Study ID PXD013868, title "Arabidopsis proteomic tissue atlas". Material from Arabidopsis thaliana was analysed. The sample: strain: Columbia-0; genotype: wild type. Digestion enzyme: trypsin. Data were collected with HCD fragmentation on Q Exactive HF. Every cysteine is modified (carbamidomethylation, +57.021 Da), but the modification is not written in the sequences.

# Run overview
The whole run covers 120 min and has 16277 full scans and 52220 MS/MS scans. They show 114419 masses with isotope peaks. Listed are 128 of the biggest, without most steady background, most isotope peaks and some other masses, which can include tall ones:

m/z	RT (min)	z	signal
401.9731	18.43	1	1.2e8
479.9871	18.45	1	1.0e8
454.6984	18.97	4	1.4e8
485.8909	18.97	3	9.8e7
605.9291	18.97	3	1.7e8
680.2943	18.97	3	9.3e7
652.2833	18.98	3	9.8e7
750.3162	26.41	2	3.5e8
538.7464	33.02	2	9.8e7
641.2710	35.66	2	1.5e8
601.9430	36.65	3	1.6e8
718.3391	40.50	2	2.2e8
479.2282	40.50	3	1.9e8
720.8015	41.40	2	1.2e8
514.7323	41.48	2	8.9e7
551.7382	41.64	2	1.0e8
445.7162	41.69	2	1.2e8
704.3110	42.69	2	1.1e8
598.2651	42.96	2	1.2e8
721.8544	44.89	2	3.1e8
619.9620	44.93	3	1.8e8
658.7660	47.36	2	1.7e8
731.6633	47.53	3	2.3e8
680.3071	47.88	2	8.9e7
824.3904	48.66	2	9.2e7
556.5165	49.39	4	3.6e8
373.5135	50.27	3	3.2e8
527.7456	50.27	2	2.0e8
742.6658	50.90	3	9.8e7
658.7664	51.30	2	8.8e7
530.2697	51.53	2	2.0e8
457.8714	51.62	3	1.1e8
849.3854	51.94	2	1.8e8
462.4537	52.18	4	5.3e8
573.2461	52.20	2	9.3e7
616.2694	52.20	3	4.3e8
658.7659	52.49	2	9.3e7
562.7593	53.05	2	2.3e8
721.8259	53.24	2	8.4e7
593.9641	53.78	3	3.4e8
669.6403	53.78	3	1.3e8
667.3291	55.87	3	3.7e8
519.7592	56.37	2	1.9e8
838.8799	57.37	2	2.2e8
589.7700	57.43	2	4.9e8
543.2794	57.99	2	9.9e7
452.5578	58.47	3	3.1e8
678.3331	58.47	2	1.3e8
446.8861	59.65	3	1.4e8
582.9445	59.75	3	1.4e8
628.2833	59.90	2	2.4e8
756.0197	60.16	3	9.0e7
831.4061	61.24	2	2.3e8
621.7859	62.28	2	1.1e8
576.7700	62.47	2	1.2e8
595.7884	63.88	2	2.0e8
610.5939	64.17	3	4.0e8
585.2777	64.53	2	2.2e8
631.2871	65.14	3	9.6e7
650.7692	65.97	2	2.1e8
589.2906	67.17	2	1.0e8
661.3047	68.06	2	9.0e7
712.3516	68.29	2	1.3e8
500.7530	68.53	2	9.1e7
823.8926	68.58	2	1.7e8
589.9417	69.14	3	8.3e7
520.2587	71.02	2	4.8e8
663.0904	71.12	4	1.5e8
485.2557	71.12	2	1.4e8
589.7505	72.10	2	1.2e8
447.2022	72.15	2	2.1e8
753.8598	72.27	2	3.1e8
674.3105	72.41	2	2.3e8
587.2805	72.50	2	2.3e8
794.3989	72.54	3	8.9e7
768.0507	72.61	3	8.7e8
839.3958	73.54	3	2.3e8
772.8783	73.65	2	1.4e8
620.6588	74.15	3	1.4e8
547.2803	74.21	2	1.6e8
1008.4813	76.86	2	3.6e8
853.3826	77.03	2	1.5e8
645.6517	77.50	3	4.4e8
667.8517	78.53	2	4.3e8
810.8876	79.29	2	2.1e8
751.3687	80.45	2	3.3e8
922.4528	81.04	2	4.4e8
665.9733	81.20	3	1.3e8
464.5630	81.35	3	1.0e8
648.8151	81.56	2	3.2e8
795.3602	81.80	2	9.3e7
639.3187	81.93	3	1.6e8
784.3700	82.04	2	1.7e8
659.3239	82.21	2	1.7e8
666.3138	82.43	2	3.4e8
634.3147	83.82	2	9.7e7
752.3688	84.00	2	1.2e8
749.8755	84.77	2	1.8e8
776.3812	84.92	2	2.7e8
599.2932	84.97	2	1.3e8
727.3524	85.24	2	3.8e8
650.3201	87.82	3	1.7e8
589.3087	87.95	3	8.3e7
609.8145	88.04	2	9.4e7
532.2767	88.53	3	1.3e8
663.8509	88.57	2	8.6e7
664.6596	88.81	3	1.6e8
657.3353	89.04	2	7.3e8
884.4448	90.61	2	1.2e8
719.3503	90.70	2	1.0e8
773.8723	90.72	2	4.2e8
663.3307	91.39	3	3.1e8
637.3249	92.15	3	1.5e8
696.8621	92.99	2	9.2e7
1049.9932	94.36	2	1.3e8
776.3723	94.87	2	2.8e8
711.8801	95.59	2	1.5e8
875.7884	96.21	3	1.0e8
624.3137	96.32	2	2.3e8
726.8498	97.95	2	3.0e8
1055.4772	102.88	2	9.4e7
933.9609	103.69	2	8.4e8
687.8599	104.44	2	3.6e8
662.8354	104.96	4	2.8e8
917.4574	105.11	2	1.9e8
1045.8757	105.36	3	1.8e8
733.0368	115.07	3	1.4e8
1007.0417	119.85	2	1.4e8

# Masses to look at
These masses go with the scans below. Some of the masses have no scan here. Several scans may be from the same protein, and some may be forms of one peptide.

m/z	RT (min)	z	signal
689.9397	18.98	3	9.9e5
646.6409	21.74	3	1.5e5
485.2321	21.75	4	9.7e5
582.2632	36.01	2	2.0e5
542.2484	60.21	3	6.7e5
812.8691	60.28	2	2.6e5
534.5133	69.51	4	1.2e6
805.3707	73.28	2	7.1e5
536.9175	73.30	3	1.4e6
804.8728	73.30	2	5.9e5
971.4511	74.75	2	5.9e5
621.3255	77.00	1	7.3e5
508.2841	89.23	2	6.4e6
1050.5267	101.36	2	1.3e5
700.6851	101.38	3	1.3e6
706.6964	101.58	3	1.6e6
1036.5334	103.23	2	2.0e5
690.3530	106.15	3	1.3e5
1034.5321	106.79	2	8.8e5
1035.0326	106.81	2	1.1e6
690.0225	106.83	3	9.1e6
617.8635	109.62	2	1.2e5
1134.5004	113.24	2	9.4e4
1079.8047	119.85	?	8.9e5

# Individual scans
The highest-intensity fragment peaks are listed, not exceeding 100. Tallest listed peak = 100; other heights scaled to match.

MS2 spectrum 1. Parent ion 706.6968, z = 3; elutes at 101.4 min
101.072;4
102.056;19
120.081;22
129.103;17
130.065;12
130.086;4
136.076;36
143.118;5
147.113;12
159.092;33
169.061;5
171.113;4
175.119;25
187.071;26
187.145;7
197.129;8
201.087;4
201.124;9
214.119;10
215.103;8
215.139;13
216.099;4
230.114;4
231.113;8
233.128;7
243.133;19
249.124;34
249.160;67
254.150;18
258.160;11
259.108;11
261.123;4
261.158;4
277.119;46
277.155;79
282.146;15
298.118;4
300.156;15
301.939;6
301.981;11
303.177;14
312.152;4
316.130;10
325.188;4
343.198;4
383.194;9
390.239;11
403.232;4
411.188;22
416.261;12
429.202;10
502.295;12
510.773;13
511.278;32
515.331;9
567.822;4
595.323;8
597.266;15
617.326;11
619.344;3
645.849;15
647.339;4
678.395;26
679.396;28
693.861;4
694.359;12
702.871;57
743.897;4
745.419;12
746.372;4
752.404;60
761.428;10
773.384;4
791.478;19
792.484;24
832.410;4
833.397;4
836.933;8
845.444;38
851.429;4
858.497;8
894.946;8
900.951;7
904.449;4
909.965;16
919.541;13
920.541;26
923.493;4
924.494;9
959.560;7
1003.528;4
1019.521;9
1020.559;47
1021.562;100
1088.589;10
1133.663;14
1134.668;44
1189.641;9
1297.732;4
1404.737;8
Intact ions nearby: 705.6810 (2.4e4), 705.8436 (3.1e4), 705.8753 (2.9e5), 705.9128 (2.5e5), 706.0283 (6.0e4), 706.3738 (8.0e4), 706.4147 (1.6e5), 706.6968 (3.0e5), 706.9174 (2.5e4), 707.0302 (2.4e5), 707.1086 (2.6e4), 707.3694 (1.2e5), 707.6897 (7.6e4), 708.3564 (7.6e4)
Top candidate: EGLEWVNTTETLKDVIDR
Certainty: very high
Source protein: Alpha-dioxygenase 2 (DOX2, Q9C9U3)
Ions assigned: 752.404 [y_13²⁺], 702.871 [y_12²⁺], 845.444 [y_14²⁺], 159.092 [imm. W], 187.071 [b_2], 175.119 [y_1], 411.188 [b_4-H2O], 102.056 [a_1], 909.965 [y_15²⁺], 645.849 [y_11²⁺], 300.156 [b_3], 282.146 [b_3-H2O], 597.266 [b_5-H2O], 694.359 [y_12-NH3²⁺], 745.419 [y_6], 502.295 [y_4], 617.326 [y_5], 429.202 [b_4], 1088.589 [y_9], 1189.641 [y_10], 858.497 [y_7], 595.323 [y_10²⁺], 836.933 [y_14-NH3²⁺], 1404.737 [y_12], 900.951 [y_15-H2O²⁺], 959.560 [y_8], 169.061 [b_2-H2O], 693.861 [y_12-H2O²⁺], 403.232 [y_3], 743.897 [y_13-NH3²⁺], 343.198 [internal KDV]

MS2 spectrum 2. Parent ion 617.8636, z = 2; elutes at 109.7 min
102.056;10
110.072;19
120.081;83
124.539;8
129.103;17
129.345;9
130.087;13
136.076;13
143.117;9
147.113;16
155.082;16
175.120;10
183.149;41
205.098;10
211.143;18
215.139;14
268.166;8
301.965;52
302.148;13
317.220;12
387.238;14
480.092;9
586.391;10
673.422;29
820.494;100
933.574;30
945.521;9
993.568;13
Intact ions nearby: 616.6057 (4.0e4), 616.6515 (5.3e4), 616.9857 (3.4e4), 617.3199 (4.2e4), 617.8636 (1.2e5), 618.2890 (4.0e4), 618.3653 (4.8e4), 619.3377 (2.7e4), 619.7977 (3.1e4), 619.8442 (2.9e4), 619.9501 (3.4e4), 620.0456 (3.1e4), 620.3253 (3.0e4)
Top candidate: FGPLFSGLVGLK
Certainty: very high
Source protein: Alpha-dioxygenase 2 (DOX2, Q9C9U3)
Ions assigned: 820.494 [y_8], 120.081 [imm. F], 183.149 [internal PL-CO], 933.574 [y_9], 673.422 [y_7], 211.143 [internal PL], 129.103 [y_1-H2O], 155.082 [internal GP], 147.113 [y_1], 302.148 [b_3], 130.087 [y_1-NH3], 317.220 [y_3], 586.391 [y_6], 205.098 [b_2], 268.166 [internal GPL]

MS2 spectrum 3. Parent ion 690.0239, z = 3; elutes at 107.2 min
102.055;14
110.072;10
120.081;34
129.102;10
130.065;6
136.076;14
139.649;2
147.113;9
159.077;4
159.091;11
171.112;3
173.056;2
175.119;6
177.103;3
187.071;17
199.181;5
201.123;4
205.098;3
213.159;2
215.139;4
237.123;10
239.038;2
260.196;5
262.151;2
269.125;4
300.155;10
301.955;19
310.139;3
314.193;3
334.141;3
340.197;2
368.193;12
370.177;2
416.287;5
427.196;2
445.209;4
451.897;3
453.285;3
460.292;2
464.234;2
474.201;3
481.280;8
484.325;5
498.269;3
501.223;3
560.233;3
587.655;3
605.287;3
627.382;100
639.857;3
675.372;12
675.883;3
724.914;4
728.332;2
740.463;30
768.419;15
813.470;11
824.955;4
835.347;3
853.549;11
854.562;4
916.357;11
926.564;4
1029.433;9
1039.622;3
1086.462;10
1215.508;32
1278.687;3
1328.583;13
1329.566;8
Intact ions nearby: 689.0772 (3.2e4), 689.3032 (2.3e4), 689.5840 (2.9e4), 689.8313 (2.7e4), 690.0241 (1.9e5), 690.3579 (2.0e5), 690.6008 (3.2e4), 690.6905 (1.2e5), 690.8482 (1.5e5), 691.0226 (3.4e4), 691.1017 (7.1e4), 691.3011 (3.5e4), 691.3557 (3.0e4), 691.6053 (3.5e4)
Top candidate: DGWFHTGDIGEILPNGVLK
Certainty: very high
Source protein: Long chain acyl-CoA synthetase 1 (LACS1, O22898)
Ions assigned: 627.382 [y_6], 120.081 [imm. F], 1215.508 [b_11], 740.463 [y_7], 187.071 [internal GE], 102.055 [imm. E], 1328.583 [b_12], 368.193 [internal PNGV], 159.091 [imm. W], 853.549 [y_8], 916.357 [b_8], 129.102 [y_1-H2O], 110.072 [imm. H], 300.155 [internal IGE], 1086.462 [b_10], 1029.433 [b_9], 147.113 [y_1], 481.280 [internal PNGVL], 260.196 [y_2], 416.287 [y_4], 159.077 [internal TG], 269.125 [internal PNG], 314.193 [y_6²⁺], 1039.622 [y_10], 171.112 [internal IG], 213.159 [internal VL], 173.056 [b_2]

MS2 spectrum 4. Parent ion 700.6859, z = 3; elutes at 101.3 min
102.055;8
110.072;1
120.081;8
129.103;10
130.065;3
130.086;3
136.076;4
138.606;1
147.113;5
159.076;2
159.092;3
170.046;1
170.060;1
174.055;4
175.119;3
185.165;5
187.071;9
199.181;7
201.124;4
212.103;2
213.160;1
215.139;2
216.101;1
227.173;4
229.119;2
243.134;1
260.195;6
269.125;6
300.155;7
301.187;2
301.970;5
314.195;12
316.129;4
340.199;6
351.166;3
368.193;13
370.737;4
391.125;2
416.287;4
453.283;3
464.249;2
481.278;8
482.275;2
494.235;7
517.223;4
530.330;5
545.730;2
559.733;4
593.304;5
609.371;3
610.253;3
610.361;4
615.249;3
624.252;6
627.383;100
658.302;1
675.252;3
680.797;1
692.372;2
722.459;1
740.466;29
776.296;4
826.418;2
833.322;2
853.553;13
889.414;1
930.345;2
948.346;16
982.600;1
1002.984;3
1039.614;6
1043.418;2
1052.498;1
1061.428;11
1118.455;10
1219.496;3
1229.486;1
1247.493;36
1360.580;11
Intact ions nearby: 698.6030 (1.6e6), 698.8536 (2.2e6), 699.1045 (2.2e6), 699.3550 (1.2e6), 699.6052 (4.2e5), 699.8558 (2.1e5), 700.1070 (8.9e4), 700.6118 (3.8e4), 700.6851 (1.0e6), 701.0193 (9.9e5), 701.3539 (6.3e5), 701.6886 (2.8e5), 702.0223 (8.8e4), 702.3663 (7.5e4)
Against scan 3, the neutral mass is about 31.99 Da heavier. Shared peaks include scan 3's y_1, y_2, y_4, y_6, y_6²⁺, y_7, y_8 and y_10. Shifted by that mass: scan 3's b_8 to 948.346, b_9 to 1061.428, b_10 to 1118.455, b_11 to 1247.493, b_12 to 1360.580.
Top candidate: DGW(+31.99)FHTGDIGEILPNGVLK
Certainty: high
Source protein: Long chain acyl-CoA synthetase 1 (LACS1, O22898)
Ions assigned: 627.383 [y_6], 1247.493 [b_11], 740.466 [y_7], 948.346 [b_8], 368.193 [internal PNGV], 853.553 [y_8], 314.195 [y_6²⁺], 1360.580 [b_12], 1061.428 [b_9], 129.103 [y_1-H2O], 1118.455 [b_10], 187.071 [internal GE], 481.278 [internal PNGVL], 120.081 [imm. F], 102.055 [imm. E], 300.155 [internal IGE], 199.181 [internal IL-CO], 1039.614 [y_10], 624.252 [b_11²⁺], 260.195 [y_2], 269.125 [internal PNG], 185.165 [internal VL-CO], 147.113 [y_1], 530.330 [y_5], 370.737 [y_7²⁺], 416.287 [y_4], 227.173 [internal IL], 776.296 [b_6], 201.124 [internal DI-CO], 559.733 [b_10²⁺], 610.361 [y_6-NH3], 130.086 [y_1-NH3], 615.249 [b_11-H2O²⁺], 1219.496 [a_11], 159.092 [imm. W], 675.252 [b_5], 833.322 [b_7], 391.125 [b_3], 930.345 [b_8-H2O], 215.139 [internal EI-CO], 159.076 [internal TG], 212.103 [internal PN], 229.119 [internal DI], 1043.418 [b_9-H2O], 680.797 [b_12²⁺], 110.072 [imm. H], 982.600 [y_9], 213.160 [internal VL], 1229.486 [b_11-H2O], 243.134 [internal EI]

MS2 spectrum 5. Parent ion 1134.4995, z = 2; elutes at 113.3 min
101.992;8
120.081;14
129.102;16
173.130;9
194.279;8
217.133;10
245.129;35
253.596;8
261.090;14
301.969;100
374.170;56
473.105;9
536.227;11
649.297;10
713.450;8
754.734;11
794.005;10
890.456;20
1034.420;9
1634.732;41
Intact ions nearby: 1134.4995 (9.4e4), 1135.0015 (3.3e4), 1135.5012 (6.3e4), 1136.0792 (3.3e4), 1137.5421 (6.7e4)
Top candidate: EMPFEPDSCVWGALLNSCR
Certainty: high
Source protein: Pentatricopeptide repeat-containing protein At1g20230 (PCMP-H21, Q9LNU6)
Ions assigned: 374.170 [internal PFE], 1634.732 [y_14], 890.456 [y_8], 120.081 [imm. F], 261.090 [b_2], 536.227 [y_4], 649.297 [y_5]

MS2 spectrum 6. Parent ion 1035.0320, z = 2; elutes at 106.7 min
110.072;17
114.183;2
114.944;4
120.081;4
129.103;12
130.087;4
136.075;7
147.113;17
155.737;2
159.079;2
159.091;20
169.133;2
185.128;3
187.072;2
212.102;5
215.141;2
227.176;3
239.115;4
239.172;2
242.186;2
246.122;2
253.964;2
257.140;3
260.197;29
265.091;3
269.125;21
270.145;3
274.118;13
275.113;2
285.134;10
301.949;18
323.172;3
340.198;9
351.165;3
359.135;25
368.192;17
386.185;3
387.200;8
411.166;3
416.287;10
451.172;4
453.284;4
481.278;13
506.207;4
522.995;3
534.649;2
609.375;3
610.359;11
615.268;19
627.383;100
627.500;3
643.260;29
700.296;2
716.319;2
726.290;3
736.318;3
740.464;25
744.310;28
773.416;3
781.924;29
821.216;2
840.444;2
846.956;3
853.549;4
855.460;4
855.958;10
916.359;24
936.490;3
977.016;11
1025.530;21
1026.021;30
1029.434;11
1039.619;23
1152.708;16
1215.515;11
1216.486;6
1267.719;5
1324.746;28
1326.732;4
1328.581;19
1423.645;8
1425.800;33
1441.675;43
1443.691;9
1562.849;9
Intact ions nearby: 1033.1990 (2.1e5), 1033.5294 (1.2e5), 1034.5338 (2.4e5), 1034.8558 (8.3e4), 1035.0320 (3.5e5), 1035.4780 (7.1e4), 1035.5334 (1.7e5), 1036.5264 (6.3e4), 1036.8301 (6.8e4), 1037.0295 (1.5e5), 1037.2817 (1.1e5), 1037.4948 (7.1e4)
Top candidate: DGWFHTGDIGEILPNGVLK via the M+1 peak
Certainty: very high
Source protein: Long chain acyl-CoA synthetase 1 (LACS1, O22898)
Ions assigned: 627.383 [y_6], 1441.675 [b_13], 1425.800 [y_14], 1026.021 [prec-NH3²⁺], 781.924 [y_15²⁺], 260.197 [y_2], 643.260 [b_5], 744.310 [b_6], 1324.746 [y_13], 359.135 [b_3], 740.464 [y_7], 916.359 [b_8], 1039.619 [y_10], 1025.530 [prec-H2O²⁺], 269.125 [internal PNG], 159.091 [imm. W], 1328.581 [b_12], 615.268 [a_5], 147.113 [y_1], 368.192 [internal PNGV], 110.072 [imm. H], 1152.708 [y_11], 481.278 [internal PNGVL], 129.103 [y_1-H2O], 977.016 [y_18²⁺], 1215.515 [b_11], 1029.434 [b_9], 610.359 [y_6-NH3], 416.287 [y_4], 855.958 [y_16²⁺ M+1], 285.134 [internal FH], 1562.849 [y_15], 1423.645 [b_13-H2O], 212.102 [internal PN], 1267.719 [y_12], 130.087 [y_1-NH3], 855.460 [y_16²⁺], 853.549 [y_8], 239.115 [internal HT], 120.081 [imm. F], 506.207 [b_4], 386.185 [internal FHT], 846.956 [y_16-NH3²⁺], 227.176 [internal IL], 773.416 [y_15-NH3²⁺], 257.140 [internal FH-CO], 726.290 [b_6-H2O], 242.186 [y_2-H2O], 187.072 [internal GE], 716.319 [a_6]

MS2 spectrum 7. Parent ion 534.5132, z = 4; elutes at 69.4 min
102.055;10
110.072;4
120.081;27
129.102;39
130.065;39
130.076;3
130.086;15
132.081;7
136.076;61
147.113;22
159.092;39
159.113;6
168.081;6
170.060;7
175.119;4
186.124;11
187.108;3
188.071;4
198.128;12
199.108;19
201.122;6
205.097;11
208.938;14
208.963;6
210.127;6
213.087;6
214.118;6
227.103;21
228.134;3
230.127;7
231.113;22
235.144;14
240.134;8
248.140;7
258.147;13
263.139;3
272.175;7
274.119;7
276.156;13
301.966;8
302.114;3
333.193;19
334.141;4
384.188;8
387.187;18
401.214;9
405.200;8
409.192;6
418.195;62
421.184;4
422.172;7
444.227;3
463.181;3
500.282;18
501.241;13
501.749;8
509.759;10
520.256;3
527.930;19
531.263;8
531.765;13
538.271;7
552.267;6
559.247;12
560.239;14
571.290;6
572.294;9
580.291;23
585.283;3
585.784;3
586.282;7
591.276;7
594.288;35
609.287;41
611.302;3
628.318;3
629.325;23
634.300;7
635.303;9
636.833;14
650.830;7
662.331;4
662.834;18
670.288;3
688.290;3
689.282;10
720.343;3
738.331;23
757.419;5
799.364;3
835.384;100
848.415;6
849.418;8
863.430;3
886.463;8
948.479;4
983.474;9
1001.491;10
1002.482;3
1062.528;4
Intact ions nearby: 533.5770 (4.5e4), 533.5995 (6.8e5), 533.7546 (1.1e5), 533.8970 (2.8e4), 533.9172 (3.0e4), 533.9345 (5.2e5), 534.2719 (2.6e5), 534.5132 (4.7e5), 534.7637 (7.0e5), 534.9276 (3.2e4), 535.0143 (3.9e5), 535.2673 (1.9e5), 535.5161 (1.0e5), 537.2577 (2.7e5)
Top candidate: KGSQVEKEDWLPEGFEEK
Certainty: very high
Source protein: UDP-glycosyltransferase 73B1 (UGT73B1, Q8VZE9)
Ions assigned: 835.384 [y_7], 418.195 [y_7²⁺], 609.287 [y_5], 129.102 [y_1-H2O], 159.092 [imm. W], 594.288 [b_10²⁺], 120.081 [imm. F], 738.331 [y_6], 629.325 [b_6], 147.113 [y_1], 227.103 [internal PE], 199.108 [internal PE-CO], 500.282 [b_5], 387.187 [y_3-H2O], 130.086 [y_1-NH3], 560.239 [internal PEGFE], 258.147 [y_2-H2O], 276.156 [y_2], 559.247 [internal KEDW], 205.097 [internal GF], 186.124 [b_2], 1001.491 [b_9], 102.055 [imm. E], 689.282 [internal PEGFEE], 401.214 [b_4], 983.474 [b_9-H2O], 384.188 [b_4-NH3], 886.463 [b_8], 405.200 [y_3], 650.830 [b_11²⁺], 274.119 [internal DW-CO], 591.276 [y_5-H2O], 409.192 [y_7-H2O²⁺], 552.267 [y_4], 757.419 [b_7], 334.141 [internal EGF], 228.134 [internal QV], 585.784 [b_10-H2O²⁺ M+1], 302.114 [internal DW], 585.283 [b_10-H2O²⁺], 463.181 [internal EGFE]

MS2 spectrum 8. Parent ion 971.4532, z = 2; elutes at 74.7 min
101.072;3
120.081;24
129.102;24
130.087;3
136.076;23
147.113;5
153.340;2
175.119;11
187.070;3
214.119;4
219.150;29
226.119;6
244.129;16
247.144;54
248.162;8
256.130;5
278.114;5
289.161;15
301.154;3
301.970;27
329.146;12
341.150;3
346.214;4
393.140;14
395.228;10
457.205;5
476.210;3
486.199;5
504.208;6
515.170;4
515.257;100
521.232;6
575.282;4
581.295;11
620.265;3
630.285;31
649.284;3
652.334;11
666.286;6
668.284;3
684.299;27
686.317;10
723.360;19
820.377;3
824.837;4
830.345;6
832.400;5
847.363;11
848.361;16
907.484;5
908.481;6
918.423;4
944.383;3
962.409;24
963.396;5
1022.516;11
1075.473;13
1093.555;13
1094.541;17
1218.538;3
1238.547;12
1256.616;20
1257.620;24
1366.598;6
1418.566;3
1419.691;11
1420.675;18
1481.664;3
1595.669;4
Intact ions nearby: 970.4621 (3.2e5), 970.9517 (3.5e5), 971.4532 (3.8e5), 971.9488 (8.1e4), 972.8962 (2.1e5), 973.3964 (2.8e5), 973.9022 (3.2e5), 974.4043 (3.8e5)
Top candidate: YNDKYYADAIAAGEFTK via the M+2 peak
Certainty: high
Source protein: N-acetyltransferase domain-containing protein (AXX17_At5g11070, A0A178UG73)
Ions assigned: 684.299 [b_5], 1257.620 [y_12 M+1], 129.102 [y_1-H2O], 120.081 [imm. F], 136.076 [imm. Y], 1256.616 [y_12], 723.360 [y_7], 848.361 [b_6 M+1], 393.140 [b_3], 1093.555 [y_11], 329.146 [internal AAGE], 581.295 [y_5], 1022.516 [y_10], 652.334 [y_6], 1419.691 [y_13], 847.363 [b_6], 395.228 [y_3], 248.162 [y_2], 521.232 [b_4], 908.481 [y_9 M+1], 666.286 [b_5-H2O], 830.345 [b_6-NH3], 504.208 [b_4-NH3], 147.113 [y_1], 907.484 [y_9], 278.114 [b_2], 130.087 [y_1-NH3]

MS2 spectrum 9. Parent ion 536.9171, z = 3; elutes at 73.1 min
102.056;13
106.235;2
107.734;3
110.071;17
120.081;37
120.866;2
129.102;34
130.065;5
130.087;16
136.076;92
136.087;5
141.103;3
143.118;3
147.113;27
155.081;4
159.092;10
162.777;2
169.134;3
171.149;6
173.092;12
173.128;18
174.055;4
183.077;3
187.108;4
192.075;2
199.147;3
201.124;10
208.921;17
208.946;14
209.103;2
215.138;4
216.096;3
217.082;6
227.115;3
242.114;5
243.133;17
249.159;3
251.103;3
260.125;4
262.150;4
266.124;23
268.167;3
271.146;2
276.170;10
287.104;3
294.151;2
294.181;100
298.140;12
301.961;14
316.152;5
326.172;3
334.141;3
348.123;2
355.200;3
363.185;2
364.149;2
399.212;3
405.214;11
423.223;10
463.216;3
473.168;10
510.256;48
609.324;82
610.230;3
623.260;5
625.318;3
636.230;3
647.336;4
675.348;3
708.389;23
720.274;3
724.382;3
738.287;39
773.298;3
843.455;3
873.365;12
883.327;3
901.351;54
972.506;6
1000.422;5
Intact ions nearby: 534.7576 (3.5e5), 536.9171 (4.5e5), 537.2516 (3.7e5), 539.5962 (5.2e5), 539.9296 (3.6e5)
Top candidate: AGHPMEDYVVSEFK
Certainty: very high
Source protein: Probable protein phosphatase 2C 20 (PPC3-1.2, Q9SIU8)
Ions assigned: 294.181 [y_2], 136.076 [imm. Y], 609.324 [y_5], 901.351 [b_8], 510.256 [y_4], 738.287 [b_7], 120.081 [imm. F], 129.102 [y_1-H2O], 147.113 [y_1], 708.389 [y_6], 266.124 [b_3], 110.071 [imm. H], 130.087 [y_1-NH3], 102.056 [imm. E], 298.140 [internal VSE-H2O], 405.214 [y_3-H2O], 276.170 [y_2-H2O], 423.223 [y_3], 473.168 [internal PMED], 217.082 [internal SE], 623.260 [b_6], 1000.422 [b_9], 316.152 [internal VSE], 187.108 [internal VS], 463.216 [internal VSEF], 720.274 [b_7-H2O], 636.230 [internal PMEDY], 364.149 [internal SEF]

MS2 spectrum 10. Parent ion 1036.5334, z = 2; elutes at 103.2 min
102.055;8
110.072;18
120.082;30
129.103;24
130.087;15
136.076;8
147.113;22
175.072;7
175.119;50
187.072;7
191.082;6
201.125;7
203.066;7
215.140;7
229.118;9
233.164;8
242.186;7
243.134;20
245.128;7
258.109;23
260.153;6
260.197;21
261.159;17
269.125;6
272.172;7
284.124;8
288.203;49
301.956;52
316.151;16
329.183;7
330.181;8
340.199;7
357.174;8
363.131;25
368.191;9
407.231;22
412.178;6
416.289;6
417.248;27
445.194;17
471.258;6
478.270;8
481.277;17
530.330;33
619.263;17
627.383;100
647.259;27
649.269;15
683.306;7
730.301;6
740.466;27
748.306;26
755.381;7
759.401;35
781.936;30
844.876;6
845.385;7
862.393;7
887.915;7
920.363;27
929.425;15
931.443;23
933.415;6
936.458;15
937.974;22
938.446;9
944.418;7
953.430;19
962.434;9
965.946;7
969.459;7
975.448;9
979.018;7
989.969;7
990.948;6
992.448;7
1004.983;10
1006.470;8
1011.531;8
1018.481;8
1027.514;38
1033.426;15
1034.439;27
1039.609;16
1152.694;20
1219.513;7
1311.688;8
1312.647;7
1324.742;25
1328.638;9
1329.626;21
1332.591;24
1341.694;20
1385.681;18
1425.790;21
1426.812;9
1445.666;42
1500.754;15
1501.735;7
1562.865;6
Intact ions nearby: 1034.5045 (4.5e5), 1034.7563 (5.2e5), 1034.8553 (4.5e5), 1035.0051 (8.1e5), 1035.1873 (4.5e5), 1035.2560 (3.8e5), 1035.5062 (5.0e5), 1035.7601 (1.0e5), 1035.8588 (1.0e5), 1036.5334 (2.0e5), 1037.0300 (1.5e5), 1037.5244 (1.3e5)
Relative to scan 3, this peptide measures about 4.00 Da heavier. Recurring here: that scan's y_1, y_2, y_4, y_6, y_7 and y_10. Moved by the same mass: scan 3's b_8 to 920.363, b_9 to 1033.426, b_11 to 1219.513, b_12 to 1332.591.
Top candidate: DGW(+3.99)FHTGDIGEILPNGVLK
Certainty: high
Source protein: Long chain acyl-CoA synthetase 1 (LACS1, O22898)
Ions assigned: 627.383 [y_6], 1445.666 [b_13], 1027.514 [prec-H2O²⁺], 530.330 [y_5], 120.082 [imm. F], 781.936 [y_15²⁺], 920.363 [b_8], 647.259 [b_5], 740.466 [y_7], 748.306 [b_6], 363.131 [b_3], 1324.742 [y_13], 1332.591 [b_12], 129.103 [y_1-H2O], 147.113 [y_1], 1425.790 [y_14], 260.197 [y_2], 1152.694 [y_11], 110.072 [imm. H], 619.263 [a_5], 481.277 [internal PNGVL], 1039.609 [y_10], 1033.426 [b_9], 130.087 [y_1-NH3], 368.191 [internal PNGV], 102.055 [imm. E], 979.018 [y_18²⁺], 1219.513 [b_11], 242.186 [y_2-H2O], 730.301 [b_6-H2O], 269.125 [internal PNG], 1562.865 [y_15], 416.289 [y_4]

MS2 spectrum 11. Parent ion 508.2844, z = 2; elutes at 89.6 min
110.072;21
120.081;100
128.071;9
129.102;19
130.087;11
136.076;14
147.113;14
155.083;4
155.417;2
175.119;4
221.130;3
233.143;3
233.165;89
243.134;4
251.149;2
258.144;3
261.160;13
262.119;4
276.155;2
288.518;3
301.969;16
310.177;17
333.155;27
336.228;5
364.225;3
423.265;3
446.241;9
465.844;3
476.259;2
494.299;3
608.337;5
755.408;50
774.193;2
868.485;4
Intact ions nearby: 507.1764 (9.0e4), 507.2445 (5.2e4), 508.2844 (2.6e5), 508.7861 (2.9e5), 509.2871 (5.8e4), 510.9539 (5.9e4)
Top candidate: FIFNALYK
Certainty: very high
Source protein: Long chain acyl-CoA synthetase 1 (LACS1, O22898)
Ions assigned: 120.081 [imm. F], 233.165 [a_2], 755.408 [y_6], 333.155 [internal FNA], 129.102 [y_1-H2O], 310.177 [y_2], 136.076 [imm. Y], 147.113 [y_1], 261.160 [b_2], 130.087 [y_1-NH3], 446.241 [internal IFNA], 608.337 [y_5], 262.119 [internal FN], 868.485 [y_7], 494.299 [y_4], 423.265 [y_3]

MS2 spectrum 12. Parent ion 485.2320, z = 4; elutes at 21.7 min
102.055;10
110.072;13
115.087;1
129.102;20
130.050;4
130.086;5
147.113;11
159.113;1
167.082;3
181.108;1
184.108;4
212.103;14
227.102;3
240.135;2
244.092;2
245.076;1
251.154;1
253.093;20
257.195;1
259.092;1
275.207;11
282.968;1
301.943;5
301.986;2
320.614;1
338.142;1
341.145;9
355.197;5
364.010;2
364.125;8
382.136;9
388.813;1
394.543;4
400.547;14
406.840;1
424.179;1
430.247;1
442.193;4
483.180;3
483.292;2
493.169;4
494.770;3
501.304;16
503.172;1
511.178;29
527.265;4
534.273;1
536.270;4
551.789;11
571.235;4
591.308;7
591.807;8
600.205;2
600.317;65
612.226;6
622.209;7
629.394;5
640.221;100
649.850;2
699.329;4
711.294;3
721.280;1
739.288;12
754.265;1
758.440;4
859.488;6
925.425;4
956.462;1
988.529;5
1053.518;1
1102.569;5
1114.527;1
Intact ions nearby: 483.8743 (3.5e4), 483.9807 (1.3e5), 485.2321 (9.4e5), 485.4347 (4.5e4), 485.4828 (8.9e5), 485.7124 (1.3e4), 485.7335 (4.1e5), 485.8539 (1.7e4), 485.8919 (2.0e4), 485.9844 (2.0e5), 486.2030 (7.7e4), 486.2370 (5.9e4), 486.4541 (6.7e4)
Top candidate: HDEEEVPNETEKPEKK
Certainty: very high
Source protein: PWWP domain-containing protein 3 (PDP3, Q9FNE4)
Ions assigned: 640.221 [b_5], 600.317 [y_10²⁺], 511.178 [b_4], 129.102 [y_1-H2O], 253.093 [b_2], 501.304 [y_4], 400.547 [y_10³⁺], 212.103 [internal PN], 110.072 [imm. H], 739.288 [b_6], 275.207 [y_2], 551.789 [y_9²⁺], 147.113 [y_1], 102.055 [imm. E], 382.136 [b_3], 341.145 [internal PNE], 364.125 [b_3-H2O], 591.807 [y_10-NH3²⁺], 622.209 [b_5-H2O], 591.308 [y_10-H2O²⁺], 859.488 [y_7], 612.226 [a_5], 1102.569 [y_9], 355.197 [internal EKP], 988.529 [y_8], 130.086 [y_1-NH3], 629.394 [y_5], 571.235 [internal PNETE], 184.108 [internal PN-CO], 442.193 [internal PNET], 699.329 [internal PNETEK], 493.169 [b_4-H2O], 758.440 [y_6], 494.770 [y_8²⁺], 711.294 [a_6], 227.102 [internal PE], 483.180 [a_4], 483.292 [y_4-H2O], 649.850 [y_11²⁺], 244.092 [internal NE], 430.247 [y_7²⁺], 245.076 [internal DE], 259.092 [internal EE], 320.614 [b_5²⁺], 257.195 [y_2-H2O], 721.280 [b_6-H2O], 251.154 [y_4²⁺]

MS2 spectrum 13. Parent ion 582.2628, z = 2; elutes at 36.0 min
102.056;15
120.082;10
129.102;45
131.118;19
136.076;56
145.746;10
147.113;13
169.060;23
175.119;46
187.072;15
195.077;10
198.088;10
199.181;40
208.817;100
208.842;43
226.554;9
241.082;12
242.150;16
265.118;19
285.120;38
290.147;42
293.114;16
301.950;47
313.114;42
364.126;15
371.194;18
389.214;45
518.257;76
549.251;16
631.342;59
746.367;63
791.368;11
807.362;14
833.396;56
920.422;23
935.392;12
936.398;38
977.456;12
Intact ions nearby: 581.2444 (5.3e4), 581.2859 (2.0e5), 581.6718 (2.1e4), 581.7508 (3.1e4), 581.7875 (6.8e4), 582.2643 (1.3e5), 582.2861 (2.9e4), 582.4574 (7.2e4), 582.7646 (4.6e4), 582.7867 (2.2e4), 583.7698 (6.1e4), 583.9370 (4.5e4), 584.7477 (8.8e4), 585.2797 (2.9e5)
Top candidate: EGGSSDLEVDR
Certainty: very high
Source protein: UDP-glycosyltransferase 73B1 (UGT73B1, Q8VZE9)
Ions assigned: 518.257 [y_4], 746.367 [y_6], 631.342 [y_5], 833.396 [y_7], 175.119 [y_1], 389.214 [y_3], 313.114 [b_4-H2O], 290.147 [y_2], 920.422 [y_8], 169.060 [b_2-H2O], 187.072 [b_2], 102.056 [a_1], 977.456 [y_9]

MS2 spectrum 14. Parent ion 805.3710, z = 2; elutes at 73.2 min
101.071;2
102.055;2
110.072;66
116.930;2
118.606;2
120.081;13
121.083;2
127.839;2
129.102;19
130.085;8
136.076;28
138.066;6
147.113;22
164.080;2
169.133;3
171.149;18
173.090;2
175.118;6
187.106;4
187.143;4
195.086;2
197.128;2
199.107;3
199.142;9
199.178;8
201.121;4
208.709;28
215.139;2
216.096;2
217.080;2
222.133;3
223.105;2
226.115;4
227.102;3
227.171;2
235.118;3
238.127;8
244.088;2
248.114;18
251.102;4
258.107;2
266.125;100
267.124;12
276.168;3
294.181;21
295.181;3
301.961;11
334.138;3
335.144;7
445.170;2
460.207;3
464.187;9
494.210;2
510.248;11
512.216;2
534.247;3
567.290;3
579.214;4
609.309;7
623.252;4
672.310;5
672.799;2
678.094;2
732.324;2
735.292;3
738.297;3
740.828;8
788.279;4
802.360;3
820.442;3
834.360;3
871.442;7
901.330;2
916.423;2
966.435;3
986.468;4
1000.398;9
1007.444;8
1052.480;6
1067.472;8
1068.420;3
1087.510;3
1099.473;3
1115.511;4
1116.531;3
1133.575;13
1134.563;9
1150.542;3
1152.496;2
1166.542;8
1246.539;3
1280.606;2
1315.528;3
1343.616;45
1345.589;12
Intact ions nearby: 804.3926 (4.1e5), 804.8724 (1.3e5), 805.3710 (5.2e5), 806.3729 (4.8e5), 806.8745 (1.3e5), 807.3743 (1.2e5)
Top candidate: AGHPMEDYVVSEFK via the M+1 peak
Certainty: very high
Source protein: Probable protein phosphatase 2C 20 (PPC3-1.2, Q9SIU8)
Ions assigned: 266.125 [b_3], 110.072 [imm. H], 1343.616 [y_11], 136.076 [imm. Y], 147.113 [y_1], 294.181 [y_2], 248.114 [b_3-H2O], 120.081 [imm. F], 510.248 [y_4], 1000.398 [b_9], 199.142 [internal VV], 740.828 [y_12²⁺], 130.085 [y_1-NH3], 238.127 [a_3], 609.309 [y_5], 871.442 [y_7], 672.310 [y_11²⁺], 986.468 [y_8], 187.106 [internal VS], 623.252 [b_6], 1115.511 [y_9], 1099.473 [b_10], 1246.539 [y_10], 1315.528 [b_12], 738.297 [b_7], 235.118 [internal HP], 735.292 [internal PMEDYV], 276.168 [y_2-H2O], 494.210 [b_5], 195.086 [internal GH], 732.324 [y_12-NH3²⁺], 217.080 [internal SE], 901.330 [b_8], 101.071 [a_2], 121.083 [imm. F M+1], 102.055 [imm. E]

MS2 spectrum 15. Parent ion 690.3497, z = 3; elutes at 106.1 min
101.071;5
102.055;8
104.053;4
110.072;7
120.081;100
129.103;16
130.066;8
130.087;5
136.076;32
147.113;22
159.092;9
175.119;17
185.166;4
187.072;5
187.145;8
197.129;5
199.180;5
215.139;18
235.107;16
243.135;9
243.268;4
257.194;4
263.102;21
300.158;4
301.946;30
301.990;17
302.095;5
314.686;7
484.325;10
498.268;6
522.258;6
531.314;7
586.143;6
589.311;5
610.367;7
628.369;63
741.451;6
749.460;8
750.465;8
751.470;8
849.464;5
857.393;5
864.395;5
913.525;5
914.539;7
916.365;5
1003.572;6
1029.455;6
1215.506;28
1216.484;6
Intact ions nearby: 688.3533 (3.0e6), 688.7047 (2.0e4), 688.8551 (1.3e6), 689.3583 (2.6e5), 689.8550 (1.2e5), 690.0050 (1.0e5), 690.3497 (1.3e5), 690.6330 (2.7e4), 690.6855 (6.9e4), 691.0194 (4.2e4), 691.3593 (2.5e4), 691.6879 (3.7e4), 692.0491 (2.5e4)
Compared with scan 3, the neutral mass is about 0.98 Da heavier. The peaks in common include that scan's b_8, b_11 and y_1. Moved by the same mass, divided by the ion's charge: scan 3's y_6 to 628.369, y_6²⁺ to 314.686, y_7 to 741.451.
Top candidate: DGWFHTGDIGEILPN(+0.98)GVLK
Certainty: high
Source protein: Long chain acyl-CoA synthetase 1 (LACS1, O22898)
Ions assigned: 120.081 [imm. F], 628.369 [y_6], 1215.506 [b_11], 147.113 [y_1], 215.139 [internal EI-CO], 129.103 [y_1-H2O], 159.092 [imm. W], 243.135 [internal EI], 102.055 [imm. E], 314.686 [y_6²⁺], 531.314 [y_5], 110.072 [imm. H], 741.451 [y_7], 916.365 [b_8], 187.072 [internal GE], 130.087 [y_1-NH3], 300.158 [internal IGE]

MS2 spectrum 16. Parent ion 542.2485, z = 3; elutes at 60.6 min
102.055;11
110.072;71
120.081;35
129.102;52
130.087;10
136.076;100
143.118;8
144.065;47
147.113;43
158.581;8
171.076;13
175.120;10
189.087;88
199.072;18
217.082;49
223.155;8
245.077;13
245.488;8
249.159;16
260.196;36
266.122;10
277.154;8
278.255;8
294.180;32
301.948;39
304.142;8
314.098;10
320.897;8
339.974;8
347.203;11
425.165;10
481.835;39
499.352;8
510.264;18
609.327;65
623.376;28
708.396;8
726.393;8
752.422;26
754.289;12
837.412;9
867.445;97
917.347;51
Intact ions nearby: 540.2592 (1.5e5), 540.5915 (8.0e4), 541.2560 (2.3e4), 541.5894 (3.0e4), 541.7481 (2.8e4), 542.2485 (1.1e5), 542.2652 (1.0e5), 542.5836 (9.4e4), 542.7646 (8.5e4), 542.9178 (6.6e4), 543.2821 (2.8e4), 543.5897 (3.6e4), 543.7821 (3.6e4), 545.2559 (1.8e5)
Against scan 9, this peptide measures about 15.99 Da heavier. The peaks in common include that scan's b_3, y_1, y_2, y_4, y_5 and y_6. Moved by the same mass: scan 9's b_7 to 754.289, b_8 to 917.347.
Top candidate: AGHPM(+15.99)EDYVVSEFK
Certainty: very high
Source protein: Probable protein phosphatase 2C 20 (PPC3-1.2, Q9SIU8)
Ions assigned: 136.076 [imm. Y], 110.072 [imm. H], 609.327 [y_5], 129.102 [y_1-H2O], 917.347 [b_8], 147.113 [y_1], 120.081 [imm. F], 294.180 [y_2], 510.264 [y_4], 754.289 [b_7], 102.055 [imm. E], 266.122 [b_3], 130.087 [y_1-NH3], 708.396 [y_6], 277.154 [y_2-NH3]

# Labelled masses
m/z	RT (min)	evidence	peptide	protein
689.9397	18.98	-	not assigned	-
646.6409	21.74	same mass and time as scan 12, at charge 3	HDEEEVPNETEKPEKK	PDP3
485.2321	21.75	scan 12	HDEEEVPNETEKPEKK	PDP3
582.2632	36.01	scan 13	EGGSSDLEVDR	UGT73B1
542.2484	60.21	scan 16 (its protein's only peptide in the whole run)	AGHPM(+15.99)EDYVVSEFK	PPC3-1.2 (rests on one peptide)
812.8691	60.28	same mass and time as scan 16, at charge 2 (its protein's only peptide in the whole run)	AGHPM(+15.99)EDYVVSEFK	PPC3-1.2 (rests on one peptide)
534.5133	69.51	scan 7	KGSQVEKEDWLPEGFEEK	UGT73B1
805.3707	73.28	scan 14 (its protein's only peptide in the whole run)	AGHPMEDYVVSEFK via the M+1 peak	PPC3-1.2 (rests on one peptide)
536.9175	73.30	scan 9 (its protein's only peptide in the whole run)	AGHPMEDYVVSEFK	PPC3-1.2 (rests on one peptide)
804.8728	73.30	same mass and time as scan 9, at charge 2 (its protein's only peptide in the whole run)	AGHPMEDYVVSEFK	PPC3-1.2 (rests on one peptide)
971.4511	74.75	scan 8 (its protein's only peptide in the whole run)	YNDKYYADAIAAGEFTK via the M+2 peak	N-acetyltransferase domain-containing protein (A0A178UG73) (rests on one peptide)
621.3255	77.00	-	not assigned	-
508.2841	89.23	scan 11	FIFNALYK	LACS1
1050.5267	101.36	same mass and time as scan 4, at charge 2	DGW(+31.99)FHTGDIGEILPNGVLK	LACS1
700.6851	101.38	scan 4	DGW(+31.99)FHTGDIGEILPNGVLK	LACS1
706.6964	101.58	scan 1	EGLEWVNTTETLKDVIDR	DOX2
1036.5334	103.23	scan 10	DGW(+3.99)FHTGDIGEILPNGVLK	LACS1
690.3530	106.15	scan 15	DGWFHTGDIGEILPN(+0.98)GVLK	LACS1
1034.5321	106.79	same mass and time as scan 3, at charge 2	DGWFHTGDIGEILPNGVLK	LACS1
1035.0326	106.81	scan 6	DGWFHTGDIGEILPNGVLK via the M+1 peak	LACS1
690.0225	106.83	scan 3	DGWFHTGDIGEILPNGVLK	LACS1
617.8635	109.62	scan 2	FGPLFSGLVGLK	DOX2
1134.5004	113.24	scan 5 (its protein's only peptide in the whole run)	EMPFEPDSCVWGALLNSCR	PCMP-H21 (rests on one peptide)
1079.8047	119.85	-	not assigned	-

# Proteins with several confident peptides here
- Scans 1 and 2: 2 peptides of Alpha-dioxygenase 2 (DOX2, Q9C9U3). These scans cover residues 348-359 and 577-594 of its 631 residues.
- Scans 3, 4, 6, 10, 11 and 15: 2 peptides of Long chain acyl-CoA synthetase 1 (LACS1, O22898). These scans cover residues 343-350 and 492-510 of its 660 residues.
- Scans 7 and 13: 2 peptides of UDP-glycosyltransferase 73B1 (UGT73B1, Q8VZE9). These scans cover residues 327-344 and 463-473 of its 488 residues.